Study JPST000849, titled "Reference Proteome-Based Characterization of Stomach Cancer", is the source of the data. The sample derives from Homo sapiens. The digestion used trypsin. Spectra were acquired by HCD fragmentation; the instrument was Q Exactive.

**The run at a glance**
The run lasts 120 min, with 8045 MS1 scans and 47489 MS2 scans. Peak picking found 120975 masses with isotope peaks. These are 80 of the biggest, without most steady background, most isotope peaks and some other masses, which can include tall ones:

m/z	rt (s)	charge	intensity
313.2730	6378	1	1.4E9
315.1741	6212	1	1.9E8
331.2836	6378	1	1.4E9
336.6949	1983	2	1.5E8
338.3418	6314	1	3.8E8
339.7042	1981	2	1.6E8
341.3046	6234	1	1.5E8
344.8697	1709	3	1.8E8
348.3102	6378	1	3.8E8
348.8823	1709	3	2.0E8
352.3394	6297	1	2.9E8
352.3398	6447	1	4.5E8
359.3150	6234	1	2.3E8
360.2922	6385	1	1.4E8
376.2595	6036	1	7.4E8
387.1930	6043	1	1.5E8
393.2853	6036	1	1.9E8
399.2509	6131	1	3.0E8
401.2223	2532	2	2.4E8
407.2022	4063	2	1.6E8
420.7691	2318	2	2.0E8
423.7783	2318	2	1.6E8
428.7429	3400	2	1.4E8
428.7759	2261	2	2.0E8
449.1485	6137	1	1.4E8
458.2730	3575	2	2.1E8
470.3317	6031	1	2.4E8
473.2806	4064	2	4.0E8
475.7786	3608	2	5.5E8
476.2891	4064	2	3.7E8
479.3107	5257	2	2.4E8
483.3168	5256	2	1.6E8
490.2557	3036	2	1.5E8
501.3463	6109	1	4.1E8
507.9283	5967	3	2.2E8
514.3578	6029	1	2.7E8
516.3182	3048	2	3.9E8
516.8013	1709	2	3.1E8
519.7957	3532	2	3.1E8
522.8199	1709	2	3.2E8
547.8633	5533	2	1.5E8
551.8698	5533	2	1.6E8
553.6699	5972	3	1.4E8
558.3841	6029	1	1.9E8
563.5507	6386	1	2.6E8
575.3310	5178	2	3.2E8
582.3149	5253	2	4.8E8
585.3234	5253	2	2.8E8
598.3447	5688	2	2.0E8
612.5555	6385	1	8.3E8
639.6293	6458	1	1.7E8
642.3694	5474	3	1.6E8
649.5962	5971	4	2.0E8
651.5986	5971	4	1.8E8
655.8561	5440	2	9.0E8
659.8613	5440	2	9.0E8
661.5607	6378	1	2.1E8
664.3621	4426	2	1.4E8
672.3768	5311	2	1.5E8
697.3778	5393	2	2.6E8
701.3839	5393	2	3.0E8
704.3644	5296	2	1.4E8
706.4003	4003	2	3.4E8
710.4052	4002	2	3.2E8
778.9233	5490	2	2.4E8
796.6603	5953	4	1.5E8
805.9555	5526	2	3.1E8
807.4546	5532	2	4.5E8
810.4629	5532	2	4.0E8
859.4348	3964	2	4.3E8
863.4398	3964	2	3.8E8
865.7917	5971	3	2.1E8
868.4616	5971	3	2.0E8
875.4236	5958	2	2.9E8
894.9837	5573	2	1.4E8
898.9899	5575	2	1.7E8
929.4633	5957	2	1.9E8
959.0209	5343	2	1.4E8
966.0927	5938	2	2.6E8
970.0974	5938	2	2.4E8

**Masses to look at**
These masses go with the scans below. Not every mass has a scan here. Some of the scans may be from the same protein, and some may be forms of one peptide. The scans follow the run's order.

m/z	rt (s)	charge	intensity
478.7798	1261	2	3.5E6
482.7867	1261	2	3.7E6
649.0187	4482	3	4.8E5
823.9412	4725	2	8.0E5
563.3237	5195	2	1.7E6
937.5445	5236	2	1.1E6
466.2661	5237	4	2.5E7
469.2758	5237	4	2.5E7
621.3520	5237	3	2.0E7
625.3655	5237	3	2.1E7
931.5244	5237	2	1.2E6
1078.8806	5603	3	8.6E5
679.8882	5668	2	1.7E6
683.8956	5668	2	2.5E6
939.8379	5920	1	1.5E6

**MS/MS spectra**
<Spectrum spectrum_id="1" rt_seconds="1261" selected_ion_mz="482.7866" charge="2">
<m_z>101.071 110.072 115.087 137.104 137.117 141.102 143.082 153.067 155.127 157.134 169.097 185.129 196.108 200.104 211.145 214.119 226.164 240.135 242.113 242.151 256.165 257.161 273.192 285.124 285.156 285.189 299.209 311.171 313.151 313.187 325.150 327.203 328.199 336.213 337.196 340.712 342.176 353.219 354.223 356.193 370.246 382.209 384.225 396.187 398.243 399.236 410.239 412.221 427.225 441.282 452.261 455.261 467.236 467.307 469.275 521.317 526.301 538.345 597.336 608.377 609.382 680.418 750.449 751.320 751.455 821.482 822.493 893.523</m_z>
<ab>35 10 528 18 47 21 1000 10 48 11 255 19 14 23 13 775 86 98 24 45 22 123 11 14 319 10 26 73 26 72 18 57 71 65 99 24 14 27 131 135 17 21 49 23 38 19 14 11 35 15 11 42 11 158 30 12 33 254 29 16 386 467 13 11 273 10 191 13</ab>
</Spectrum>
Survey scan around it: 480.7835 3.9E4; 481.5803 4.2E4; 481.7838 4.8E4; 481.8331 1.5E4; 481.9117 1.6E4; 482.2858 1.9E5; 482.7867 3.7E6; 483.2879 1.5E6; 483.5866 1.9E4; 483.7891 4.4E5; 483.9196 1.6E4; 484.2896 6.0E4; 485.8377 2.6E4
Best hit: AAAAAAALQAK(+8) (confidence 99%)
From: Large ribosomal subunit protein uL4 (RPL4, P36578)
Annotated peaks:
m/z 101.071: imm(Q)
m/z 115.087: a(2)
m/z 137.117: y(1)-H2O
m/z 143.082: b(2)
m/z 155.127: y(1)
m/z 157.134: AL-CO internal
m/z 185.129: AL internal
m/z 196.108: b(3)-H2O
m/z 200.104: QA internal
m/z 214.119: b(3)
m/z 226.164: y(2)
m/z 242.151: LQ internal
m/z 256.165: AAL internal
m/z 257.161: a(4)
m/z 285.156: b(4)
m/z 313.187: ALQ internal
m/z 327.203: AAAL internal
m/z 328.199: a(5)
m/z 336.213: y(3)-H2O
m/z 337.196: y(3)-NH3
m/z 340.712: y(7)²⁺
m/z 354.223: y(3)
m/z 356.193: b(5)
m/z 384.225: AALQ internal
m/z 467.307: y(4)
m/z 521.317: y(5)-NH3
m/z 538.345: y(5)
m/z 609.382: y(6)
m/z 680.418: y(7)
m/z 751.455: y(8)
m/z 822.493: y(9)
m/z 893.523: y(10)

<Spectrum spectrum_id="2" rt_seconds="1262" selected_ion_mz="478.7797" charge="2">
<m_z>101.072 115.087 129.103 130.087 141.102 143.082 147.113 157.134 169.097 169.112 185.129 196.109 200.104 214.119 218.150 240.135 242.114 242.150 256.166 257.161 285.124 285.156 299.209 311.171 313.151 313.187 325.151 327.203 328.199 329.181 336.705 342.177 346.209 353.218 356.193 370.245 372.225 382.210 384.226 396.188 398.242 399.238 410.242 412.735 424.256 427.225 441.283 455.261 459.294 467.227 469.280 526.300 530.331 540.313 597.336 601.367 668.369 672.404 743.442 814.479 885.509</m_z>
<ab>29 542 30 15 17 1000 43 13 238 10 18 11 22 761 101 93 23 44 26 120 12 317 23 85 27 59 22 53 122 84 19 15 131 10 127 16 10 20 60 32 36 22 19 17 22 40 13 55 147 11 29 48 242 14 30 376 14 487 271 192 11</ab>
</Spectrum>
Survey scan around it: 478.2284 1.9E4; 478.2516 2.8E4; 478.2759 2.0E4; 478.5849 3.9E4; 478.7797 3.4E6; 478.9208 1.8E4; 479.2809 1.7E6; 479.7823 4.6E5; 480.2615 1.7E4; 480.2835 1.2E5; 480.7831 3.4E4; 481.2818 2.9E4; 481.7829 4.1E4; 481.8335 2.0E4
Against scan 1, the neutral mass is about 8.01 Da lighter. Shared peaks include that scan's b(2), b(3), b(4) and b(5). Moved by the same mass: scan 1's y(1) to 147.113, y(2) to 218.150, y(3) to 346.209, y(4) to 459.294, y(5) to 530.331.
Best hit: AAAAAAALQAK (confidence 99%)
From: Large ribosomal subunit protein uL4 (RPL4, P36578)
Annotated peaks:
m/z 101.072: imm(Q)
m/z 115.087: a(2)
m/z 129.103: y(1)-H2O
m/z 130.087: y(1)-NH3
m/z 143.082: b(2)
m/z 147.113: y(1)
m/z 157.134: AL-CO internal
m/z 185.129: AL internal
m/z 196.109: b(3)-H2O
m/z 200.104: QA internal
m/z 214.119: b(3)
m/z 218.150: y(2)
m/z 242.150: LQ internal
m/z 256.166: AAL internal
m/z 257.161: a(4)
m/z 285.156: b(4)
m/z 313.187: ALQ internal
m/z 327.203: AAAL internal
m/z 328.199: y(3)-H2O
m/z 329.181: y(3)-NH3
m/z 336.705: y(7)²⁺
m/z 346.209: y(3)
m/z 356.193: b(5)
m/z 372.225: y(8)²⁺
m/z 384.226: AALQ internal
m/z 441.283: y(4)-H2O
m/z 459.294: y(4)
m/z 530.331: y(5)
m/z 601.367: y(6)
m/z 672.404: y(7)
m/z 743.442: y(8)
m/z 814.479: y(9)
m/z 885.509: y(10)

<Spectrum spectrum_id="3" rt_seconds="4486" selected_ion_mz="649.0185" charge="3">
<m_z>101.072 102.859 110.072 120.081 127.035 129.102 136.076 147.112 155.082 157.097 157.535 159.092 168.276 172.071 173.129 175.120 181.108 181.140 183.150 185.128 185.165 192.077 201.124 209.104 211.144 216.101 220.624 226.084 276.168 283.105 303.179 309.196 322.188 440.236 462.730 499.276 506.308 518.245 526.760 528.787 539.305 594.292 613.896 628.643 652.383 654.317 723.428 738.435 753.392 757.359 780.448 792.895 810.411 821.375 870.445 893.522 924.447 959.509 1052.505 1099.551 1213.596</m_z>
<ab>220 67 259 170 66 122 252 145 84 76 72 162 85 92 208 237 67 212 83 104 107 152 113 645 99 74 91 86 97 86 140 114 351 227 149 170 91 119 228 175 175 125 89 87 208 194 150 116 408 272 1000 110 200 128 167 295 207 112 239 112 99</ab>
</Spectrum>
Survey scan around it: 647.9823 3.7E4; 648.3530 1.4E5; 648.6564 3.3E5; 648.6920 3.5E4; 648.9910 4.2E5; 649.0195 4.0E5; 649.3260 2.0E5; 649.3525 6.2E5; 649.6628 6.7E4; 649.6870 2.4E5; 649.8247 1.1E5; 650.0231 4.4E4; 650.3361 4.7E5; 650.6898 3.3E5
Best hit: RPLDDGVGNQLGALVHQR (confidence 99%)
From: Far upstream element-binding protein 3 (FUBP3, Q96I24)
Annotated peaks:
m/z 101.072: imm(Q)
m/z 110.072: imm(H)
m/z 129.102: GV-CO internal
m/z 157.097: GV internal
m/z 172.071: GN internal
m/z 175.120: y(1)
m/z 183.150: PL-CO internal
m/z 185.128: AL internal
m/z 211.144: PL internal
m/z 220.624: y(3)²⁺
m/z 303.179: y(2)
m/z 440.236: y(3)
m/z 462.730: b(9)²⁺
m/z 518.245: b(10)-NH3²⁺
m/z 526.760: b(10)²⁺
m/z 539.305: y(4)
m/z 652.383: y(5)
m/z 654.317: b(6)
m/z 723.428: y(6)
m/z 753.392: b(7)
m/z 780.448: y(7)
m/z 810.411: b(8)
m/z 893.522: y(8)
m/z 924.447: b(9)
m/z 1052.505: b(10)

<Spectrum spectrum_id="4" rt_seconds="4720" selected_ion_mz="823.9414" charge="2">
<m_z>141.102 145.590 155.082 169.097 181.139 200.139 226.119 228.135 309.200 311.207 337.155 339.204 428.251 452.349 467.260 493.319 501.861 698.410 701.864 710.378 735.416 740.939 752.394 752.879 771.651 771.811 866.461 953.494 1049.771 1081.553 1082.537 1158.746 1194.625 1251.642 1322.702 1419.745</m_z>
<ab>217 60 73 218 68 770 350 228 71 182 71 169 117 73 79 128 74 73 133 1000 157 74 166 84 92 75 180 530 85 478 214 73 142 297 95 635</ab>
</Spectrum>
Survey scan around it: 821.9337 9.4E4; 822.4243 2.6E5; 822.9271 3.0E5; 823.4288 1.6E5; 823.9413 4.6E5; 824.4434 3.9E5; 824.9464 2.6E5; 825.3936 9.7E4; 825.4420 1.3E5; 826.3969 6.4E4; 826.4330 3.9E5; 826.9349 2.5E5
Best hit: NIPAGLQSMNQALQR(+6) (confidence 99%)
From: Rab-like protein 6 (RABL6, Q3YEC7)
Annotated peaks:
m/z 141.102: PA-CO internal
m/z 169.097: PA internal
m/z 181.139: y(1)
m/z 200.139: a(2)
m/z 226.119: PAG internal
m/z 228.135: b(2)
m/z 309.200: y(2)
m/z 339.204: IPAG internal
m/z 467.260: PAGLQ internal
m/z 493.319: y(4)
m/z 701.864: y(13)-NH3²⁺
m/z 710.378: y(13)²⁺
m/z 735.416: y(6)
m/z 866.461: y(7)
m/z 953.494: y(8)
m/z 1081.553: y(9)
m/z 1194.625: y(10)
m/z 1322.702: y(12)
m/z 1419.745: y(13)

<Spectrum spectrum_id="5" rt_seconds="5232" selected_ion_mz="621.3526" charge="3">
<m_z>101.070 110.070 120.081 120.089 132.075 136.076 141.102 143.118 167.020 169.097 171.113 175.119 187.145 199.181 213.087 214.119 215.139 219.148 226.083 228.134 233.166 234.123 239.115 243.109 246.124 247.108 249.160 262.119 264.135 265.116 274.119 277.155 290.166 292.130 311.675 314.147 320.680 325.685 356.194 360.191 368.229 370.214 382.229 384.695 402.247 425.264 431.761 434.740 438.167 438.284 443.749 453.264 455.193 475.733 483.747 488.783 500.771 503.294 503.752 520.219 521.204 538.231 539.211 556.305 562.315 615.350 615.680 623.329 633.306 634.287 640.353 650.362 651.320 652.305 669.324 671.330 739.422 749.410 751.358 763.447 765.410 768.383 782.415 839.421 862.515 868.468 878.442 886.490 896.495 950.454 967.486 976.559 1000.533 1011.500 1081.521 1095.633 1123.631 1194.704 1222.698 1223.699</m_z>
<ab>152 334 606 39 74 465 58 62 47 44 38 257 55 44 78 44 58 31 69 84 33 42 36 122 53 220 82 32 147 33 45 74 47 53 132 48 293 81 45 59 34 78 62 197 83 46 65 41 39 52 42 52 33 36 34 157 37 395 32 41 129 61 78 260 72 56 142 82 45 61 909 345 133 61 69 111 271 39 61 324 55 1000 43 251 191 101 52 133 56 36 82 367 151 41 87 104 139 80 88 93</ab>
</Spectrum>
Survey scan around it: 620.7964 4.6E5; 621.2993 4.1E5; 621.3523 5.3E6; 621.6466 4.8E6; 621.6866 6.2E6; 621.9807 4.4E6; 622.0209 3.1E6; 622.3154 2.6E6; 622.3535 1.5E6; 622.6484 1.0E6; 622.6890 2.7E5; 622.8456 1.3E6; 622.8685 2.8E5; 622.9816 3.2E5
Best hit: APIRPDIVNFVHTNLR (confidence 99%)
From: Large ribosomal subunit protein uL4 (RPL4, P36578)
Annotated peaks:
m/z 110.070: imm(H)
m/z 120.081: imm(F)
m/z 141.102: a(2)
m/z 169.097: b(2)
m/z 175.119: y(1)
m/z 213.087: PD internal
m/z 214.119: VN internal
m/z 228.134: NL internal
m/z 234.123: NF-CO internal
m/z 239.115: HT internal
m/z 262.119: NF internal
m/z 311.675: y(5)-H2O²⁺
m/z 320.680: y(5)²⁺
m/z 325.685: b(6)²⁺
m/z 370.214: y(6)²⁺
m/z 382.229: b(7)²⁺
m/z 402.247: y(3)
m/z 431.761: b(8)²⁺
m/z 434.740: y(7)-H2O²⁺
m/z 438.284: b(4)
m/z 443.749: y(7)²⁺
m/z 488.783: b(9)²⁺
m/z 500.771: y(8)²⁺
m/z 503.294: y(4)
m/z 562.315: b(10)²⁺
m/z 615.350: prec-H2O³⁺
m/z 615.680: prec-NH3³⁺
m/z 623.329: y(5)-NH3
m/z 640.353: y(5)
m/z 650.362: b(6)
m/z 739.422: y(6)
m/z 763.447: b(7)
m/z 862.515: b(8)
m/z 886.490: y(7)
m/z 976.559: b(9)
m/z 1000.533: y(8)
m/z 1095.633: a(10)
m/z 1123.631: b(10)
m/z 1194.704: a(11)
m/z 1222.698: b(11)
m/z 1223.699: b(11) 13C
Probably co-isolated: QYYTLLNQAPDMLHR, charge 3, m/z 621.65; its peaks: b(2) 292.130, y(3) 425.264, b(3) 455.193, y(4) 556.305, b(5) 669.324, y(5) 671.330, y(6) 768.383, b(6) 782.415, y(7) 839.421, y(9) 1081.521

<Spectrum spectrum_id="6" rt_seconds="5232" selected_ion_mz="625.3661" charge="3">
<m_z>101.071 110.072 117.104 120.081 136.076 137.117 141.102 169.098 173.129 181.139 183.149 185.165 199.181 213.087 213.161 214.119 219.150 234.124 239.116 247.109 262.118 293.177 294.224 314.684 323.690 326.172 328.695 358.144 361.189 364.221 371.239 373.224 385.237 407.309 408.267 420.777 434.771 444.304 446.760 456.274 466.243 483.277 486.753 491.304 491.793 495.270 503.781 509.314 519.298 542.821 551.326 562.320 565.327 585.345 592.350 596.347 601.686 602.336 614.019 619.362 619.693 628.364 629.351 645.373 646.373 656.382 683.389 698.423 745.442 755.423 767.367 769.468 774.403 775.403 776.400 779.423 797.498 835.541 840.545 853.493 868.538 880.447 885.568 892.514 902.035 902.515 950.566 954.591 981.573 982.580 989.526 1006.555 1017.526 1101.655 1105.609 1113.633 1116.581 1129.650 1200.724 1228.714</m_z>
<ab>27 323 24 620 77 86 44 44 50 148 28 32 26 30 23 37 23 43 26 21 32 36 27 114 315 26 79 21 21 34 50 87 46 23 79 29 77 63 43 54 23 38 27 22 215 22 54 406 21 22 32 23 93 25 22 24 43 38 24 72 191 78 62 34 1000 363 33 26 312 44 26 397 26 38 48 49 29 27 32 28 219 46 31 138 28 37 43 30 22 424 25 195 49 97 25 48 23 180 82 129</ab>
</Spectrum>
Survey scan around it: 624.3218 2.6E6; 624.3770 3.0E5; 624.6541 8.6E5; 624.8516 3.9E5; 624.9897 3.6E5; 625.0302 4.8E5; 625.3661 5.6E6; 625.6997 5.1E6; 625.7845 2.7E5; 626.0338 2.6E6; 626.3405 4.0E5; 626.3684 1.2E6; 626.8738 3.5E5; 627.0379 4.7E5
Best hit: APIR(+6)PDIVNFVHTNLR(+6) (confidence 99%)
From: Large ribosomal subunit protein uL4 (RPL4, P36578)
Annotated peaks:
m/z 110.072: imm(H)
m/z 120.081: imm(F)
m/z 141.102: a(2)
m/z 169.098: b(2)
m/z 181.139: y(1)
m/z 185.165: IV-CO internal
m/z 213.087: PD internal
m/z 213.161: IV internal
m/z 214.119: VN internal
m/z 234.124: NF-CO internal
m/z 239.116: HT internal
m/z 262.118: NF internal
m/z 294.224: y(2)
m/z 314.684: y(5)-H2O²⁺
m/z 323.690: y(5)²⁺
m/z 326.172: PDI internal
m/z 328.695: b(6)²⁺
m/z 361.189: VNF internal
m/z 364.221: y(6)-H2O²⁺
m/z 373.224: y(6)²⁺
m/z 385.237: b(7)²⁺
m/z 408.267: y(3)
m/z 434.771: b(8)²⁺
m/z 444.304: b(4)
m/z 446.760: y(7)²⁺
m/z 466.243: HTNL internal
m/z 483.277: b(9)-NH3²⁺
m/z 491.304: y(4)-H2O
m/z 491.793: b(9)²⁺
m/z 495.270: y(8)-NH3²⁺
m/z 503.781: y(8)²⁺
m/z 509.314: y(4)
m/z 565.327: b(10)²⁺
m/z 585.345: PIR(+6)PD internal
m/z 601.686: y(15)³⁺
m/z 619.362: prec-H2O³⁺
m/z 619.693: prec-NH3³⁺
m/z 628.364: y(5)-H2O
m/z 629.351: y(5)-NH3
m/z 646.373: y(5)
m/z 656.382: b(6)
m/z 683.389: b(12)²⁺
m/z 745.442: y(6)
m/z 769.468: b(7)
m/z 840.545: a(8)
m/z 853.493: y(14)²⁺
m/z 868.538: b(8)
m/z 892.514: y(7)
m/z 954.591: a(9)
m/z 982.580: b(9)
m/z 989.526: y(8)-NH3
m/z 1006.555: y(8)
m/z 1101.655: a(10)
m/z 1129.650: b(10)
m/z 1200.724: a(11)
m/z 1228.714: b(11)

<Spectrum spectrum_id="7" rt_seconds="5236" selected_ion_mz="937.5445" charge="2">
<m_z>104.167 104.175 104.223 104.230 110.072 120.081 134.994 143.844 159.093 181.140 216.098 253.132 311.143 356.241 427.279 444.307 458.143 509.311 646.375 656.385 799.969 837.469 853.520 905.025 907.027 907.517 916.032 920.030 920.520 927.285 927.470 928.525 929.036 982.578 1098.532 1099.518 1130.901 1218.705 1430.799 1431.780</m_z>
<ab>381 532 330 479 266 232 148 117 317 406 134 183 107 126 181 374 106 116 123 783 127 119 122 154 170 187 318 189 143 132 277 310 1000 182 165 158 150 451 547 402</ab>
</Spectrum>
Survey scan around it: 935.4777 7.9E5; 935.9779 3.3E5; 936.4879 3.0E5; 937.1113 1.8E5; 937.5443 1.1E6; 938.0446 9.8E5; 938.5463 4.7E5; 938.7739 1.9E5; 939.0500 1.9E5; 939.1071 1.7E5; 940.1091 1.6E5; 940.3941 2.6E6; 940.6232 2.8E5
The same neutral mass as scan 6, at another charge and at about the same time. Recurring here: scan 6's b(4), b(6), b(9), y(1), y(4) and y(5).
Best hit: APIR(+6)PDIVNFVHTNLR(+6) (confidence 85%); else something unlisted (confidence 15%)
From: Large ribosomal subunit protein uL4 (RPL4, P36578)
Annotated peaks:
m/z 110.072: imm(H)
m/z 120.081: imm(F)
m/z 181.140: y(1)
m/z 216.098: TN internal
m/z 427.279: b(4)-NH3
m/z 444.307: b(4)
m/z 509.311: y(4)
m/z 646.375: y(5)
m/z 656.385: b(6)
m/z 928.525: prec-H2O²⁺
m/z 929.036: prec-NH3²⁺
m/z 982.578: b(9)
m/z 1218.705: y(10)
m/z 1430.799: y(12)

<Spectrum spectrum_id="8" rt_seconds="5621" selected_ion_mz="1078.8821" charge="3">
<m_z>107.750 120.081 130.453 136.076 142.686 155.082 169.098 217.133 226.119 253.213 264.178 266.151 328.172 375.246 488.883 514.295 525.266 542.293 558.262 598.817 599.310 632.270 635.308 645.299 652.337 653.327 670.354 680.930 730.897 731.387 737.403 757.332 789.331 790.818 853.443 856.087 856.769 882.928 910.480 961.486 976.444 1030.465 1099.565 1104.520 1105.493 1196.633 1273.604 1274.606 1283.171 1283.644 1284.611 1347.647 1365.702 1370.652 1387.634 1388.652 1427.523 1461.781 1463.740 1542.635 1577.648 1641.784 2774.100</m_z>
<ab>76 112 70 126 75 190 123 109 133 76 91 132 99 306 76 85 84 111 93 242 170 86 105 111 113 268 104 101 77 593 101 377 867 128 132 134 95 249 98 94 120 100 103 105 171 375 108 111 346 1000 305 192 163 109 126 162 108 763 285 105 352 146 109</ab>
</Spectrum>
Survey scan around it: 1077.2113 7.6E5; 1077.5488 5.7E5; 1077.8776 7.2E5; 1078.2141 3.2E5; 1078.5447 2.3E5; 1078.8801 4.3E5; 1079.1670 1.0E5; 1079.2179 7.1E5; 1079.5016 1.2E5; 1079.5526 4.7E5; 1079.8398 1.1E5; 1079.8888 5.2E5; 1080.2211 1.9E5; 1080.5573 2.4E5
Best hit: VGGTNLGAPGAFGQSPFSQPPAPPHQNTFPPR(+6) (confidence 90%)
From: Far upstream element-binding protein 3 (FUBP3, Q96I24)
Annotated peaks:
m/z 120.081: imm(F)
m/z 226.119: GAP internal
m/z 266.151: PPA internal
m/z 375.246: y(3)
m/z 525.266: b(6)-NH3
m/z 542.293: b(6)
m/z 598.817: y(10)²⁺
m/z 599.310: b(7)
m/z 652.337: b(8)-H2O
m/z 653.327: b(8)-NH3
m/z 670.354: b(8)
m/z 731.387: y(13)²⁺
m/z 737.403: y(6)
m/z 1099.565: b(13)
m/z 1196.633: y(10)
m/z 1274.606: y(24)-NH3²⁺
m/z 1461.781: y(13)

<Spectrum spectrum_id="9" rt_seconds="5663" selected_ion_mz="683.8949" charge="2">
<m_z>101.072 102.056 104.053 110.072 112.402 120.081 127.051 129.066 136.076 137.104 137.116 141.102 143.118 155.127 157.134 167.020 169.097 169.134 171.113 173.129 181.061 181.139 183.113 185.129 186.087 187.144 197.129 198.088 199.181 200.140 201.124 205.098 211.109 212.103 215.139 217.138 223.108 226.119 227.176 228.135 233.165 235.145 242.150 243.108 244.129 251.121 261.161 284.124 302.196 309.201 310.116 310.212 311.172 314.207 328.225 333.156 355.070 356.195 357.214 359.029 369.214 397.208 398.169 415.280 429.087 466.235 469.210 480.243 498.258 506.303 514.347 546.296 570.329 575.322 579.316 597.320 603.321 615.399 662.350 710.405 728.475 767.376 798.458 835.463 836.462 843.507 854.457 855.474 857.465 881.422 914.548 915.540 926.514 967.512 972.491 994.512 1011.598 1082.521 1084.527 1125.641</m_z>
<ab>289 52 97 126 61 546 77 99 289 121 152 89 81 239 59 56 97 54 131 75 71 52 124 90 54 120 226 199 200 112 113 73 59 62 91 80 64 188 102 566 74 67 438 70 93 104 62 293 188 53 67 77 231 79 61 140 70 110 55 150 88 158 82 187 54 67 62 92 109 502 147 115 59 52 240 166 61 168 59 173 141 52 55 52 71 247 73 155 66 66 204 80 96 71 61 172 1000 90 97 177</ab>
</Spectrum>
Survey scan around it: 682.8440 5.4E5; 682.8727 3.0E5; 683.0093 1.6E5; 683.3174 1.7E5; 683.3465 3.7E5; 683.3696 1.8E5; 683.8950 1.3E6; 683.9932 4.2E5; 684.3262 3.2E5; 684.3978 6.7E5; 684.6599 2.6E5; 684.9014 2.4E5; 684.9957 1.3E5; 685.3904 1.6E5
Best hit: GALNPADITVLFK(+8) (confidence 99%)
From: Negative elongation factor C/D (NELFCD, Q8IXH7)
Annotated peaks:
m/z 101.072: a(2)
m/z 120.081: imm(F)
m/z 129.066: b(2)
m/z 137.116: y(1)-H2O
m/z 155.127: y(1)
m/z 242.150: b(3)
m/z 284.124: PAD internal
m/z 302.196: y(2)
m/z 314.207: ITV internal
m/z 356.195: b(4)
m/z 397.208: PADI internal
m/z 398.169: NPAD internal
m/z 415.280: y(3)
m/z 498.258: PADIT internal
m/z 506.303: y(9)²⁺
m/z 514.347: y(4)
m/z 615.399: y(5)
m/z 728.475: y(6)
m/z 843.507: y(7)
m/z 914.548: y(8)
m/z 1011.598: y(9)
m/z 1125.641: y(10)

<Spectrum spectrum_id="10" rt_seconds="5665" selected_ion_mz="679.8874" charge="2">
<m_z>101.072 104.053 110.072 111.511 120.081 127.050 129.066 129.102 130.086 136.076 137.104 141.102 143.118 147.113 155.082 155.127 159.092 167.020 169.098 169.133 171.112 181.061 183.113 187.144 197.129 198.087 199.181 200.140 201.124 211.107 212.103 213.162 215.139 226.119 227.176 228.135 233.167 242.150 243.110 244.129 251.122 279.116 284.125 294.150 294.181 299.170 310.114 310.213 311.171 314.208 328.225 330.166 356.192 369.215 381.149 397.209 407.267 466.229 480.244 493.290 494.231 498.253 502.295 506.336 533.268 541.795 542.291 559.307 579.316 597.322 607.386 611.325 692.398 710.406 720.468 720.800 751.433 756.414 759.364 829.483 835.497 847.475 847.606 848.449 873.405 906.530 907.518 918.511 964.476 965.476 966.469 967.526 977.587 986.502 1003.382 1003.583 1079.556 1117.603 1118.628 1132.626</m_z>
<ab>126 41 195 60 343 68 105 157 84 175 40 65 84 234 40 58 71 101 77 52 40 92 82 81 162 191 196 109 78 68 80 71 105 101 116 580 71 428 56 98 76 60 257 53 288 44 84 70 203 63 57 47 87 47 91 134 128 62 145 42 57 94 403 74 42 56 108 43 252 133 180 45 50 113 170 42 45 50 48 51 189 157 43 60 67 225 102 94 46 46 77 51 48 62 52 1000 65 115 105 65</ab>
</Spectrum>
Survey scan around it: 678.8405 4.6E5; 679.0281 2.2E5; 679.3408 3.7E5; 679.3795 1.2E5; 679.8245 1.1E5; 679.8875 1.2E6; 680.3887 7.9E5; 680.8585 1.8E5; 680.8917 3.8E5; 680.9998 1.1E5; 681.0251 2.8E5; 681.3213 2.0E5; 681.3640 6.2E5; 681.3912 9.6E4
Relative to scan 9, the neutral mass is about 8.02 Da lighter. Shared peaks include that scan's b(2), b(3) and b(4). Moved by the same mass: scan 9's y(1) to 147.113, y(2) to 294.181, y(3) to 407.267, y(4) to 506.336, y(5) to 607.386.
Best hit: GALNPADITVLFK (confidence 99%)
From: Negative elongation factor C/D (NELFCD, Q8IXH7)
Annotated peaks:
m/z 101.072: a(2)
m/z 120.081: imm(F)
m/z 129.066: b(2)
m/z 129.102: y(1)-H2O
m/z 130.086: y(1)-NH3
m/z 147.113: y(1)
m/z 242.150: b(3)
m/z 284.125: PAD internal
m/z 294.181: y(2)
m/z 299.170: ALN internal
m/z 314.208: ITV internal
m/z 330.166: DIT internal
m/z 356.192: b(4)
m/z 397.209: PADI internal
m/z 407.267: y(3)
m/z 493.290: y(9)-H2O²⁺
m/z 498.253: PADIT internal
m/z 502.295: y(9)²⁺
m/z 506.336: y(4)
m/z 559.307: y(10)²⁺
m/z 597.322: PADITV internal
m/z 607.386: y(5)
m/z 720.468: y(6)
m/z 835.497: y(7)
m/z 906.530: y(8)
m/z 1003.583: y(9)

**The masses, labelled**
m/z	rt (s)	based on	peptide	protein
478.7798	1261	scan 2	AAAAAAALQAK	RPL4
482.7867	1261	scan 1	AAAAAAALQAK(+8)	RPL4
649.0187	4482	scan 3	RPLDDGVGNQLGALVHQR	FUBP3
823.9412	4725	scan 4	NIPAGLQSMNQALQR(+6)	RABL6
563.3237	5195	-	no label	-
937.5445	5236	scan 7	APIR(+6)PDIVNFVHTNLR(+6)	RPL4
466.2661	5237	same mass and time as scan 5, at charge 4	APIRPDIVNFVHTNLR	RPL4
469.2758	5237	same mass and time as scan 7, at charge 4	APIR(+6)PDIVNFVHTNLR(+6)	RPL4
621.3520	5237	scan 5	APIRPDIVNFVHTNLR	RPL4
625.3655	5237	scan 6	APIR(+6)PDIVNFVHTNLR(+6)	RPL4
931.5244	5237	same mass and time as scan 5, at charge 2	APIRPDIVNFVHTNLR	RPL4
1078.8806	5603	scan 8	VGGTNLGAPGAFGQSPFSQPPAPPHQNTFPPR(+6)	FUBP3
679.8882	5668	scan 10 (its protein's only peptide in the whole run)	GALNPADITVLFK	NELFCD (rests on one peptide)
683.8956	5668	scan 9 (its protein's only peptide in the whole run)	GALNPADITVLFK(+8)	NELFCD (rests on one peptide)
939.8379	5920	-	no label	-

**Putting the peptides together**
- Scans 1, 2, 5, 6 and 7: 2 peptides of Large ribosomal subunit protein uL4 (RPL4, P36578). These scans cover residues 30-45 and 354-364 of its 427 residues.
- Scans 3 and 8: 2 peptides of Far upstream element-binding protein 3 (FUBP3, Q96I24). These scans cover residues 58-75 and 425-456 of its 572 residues.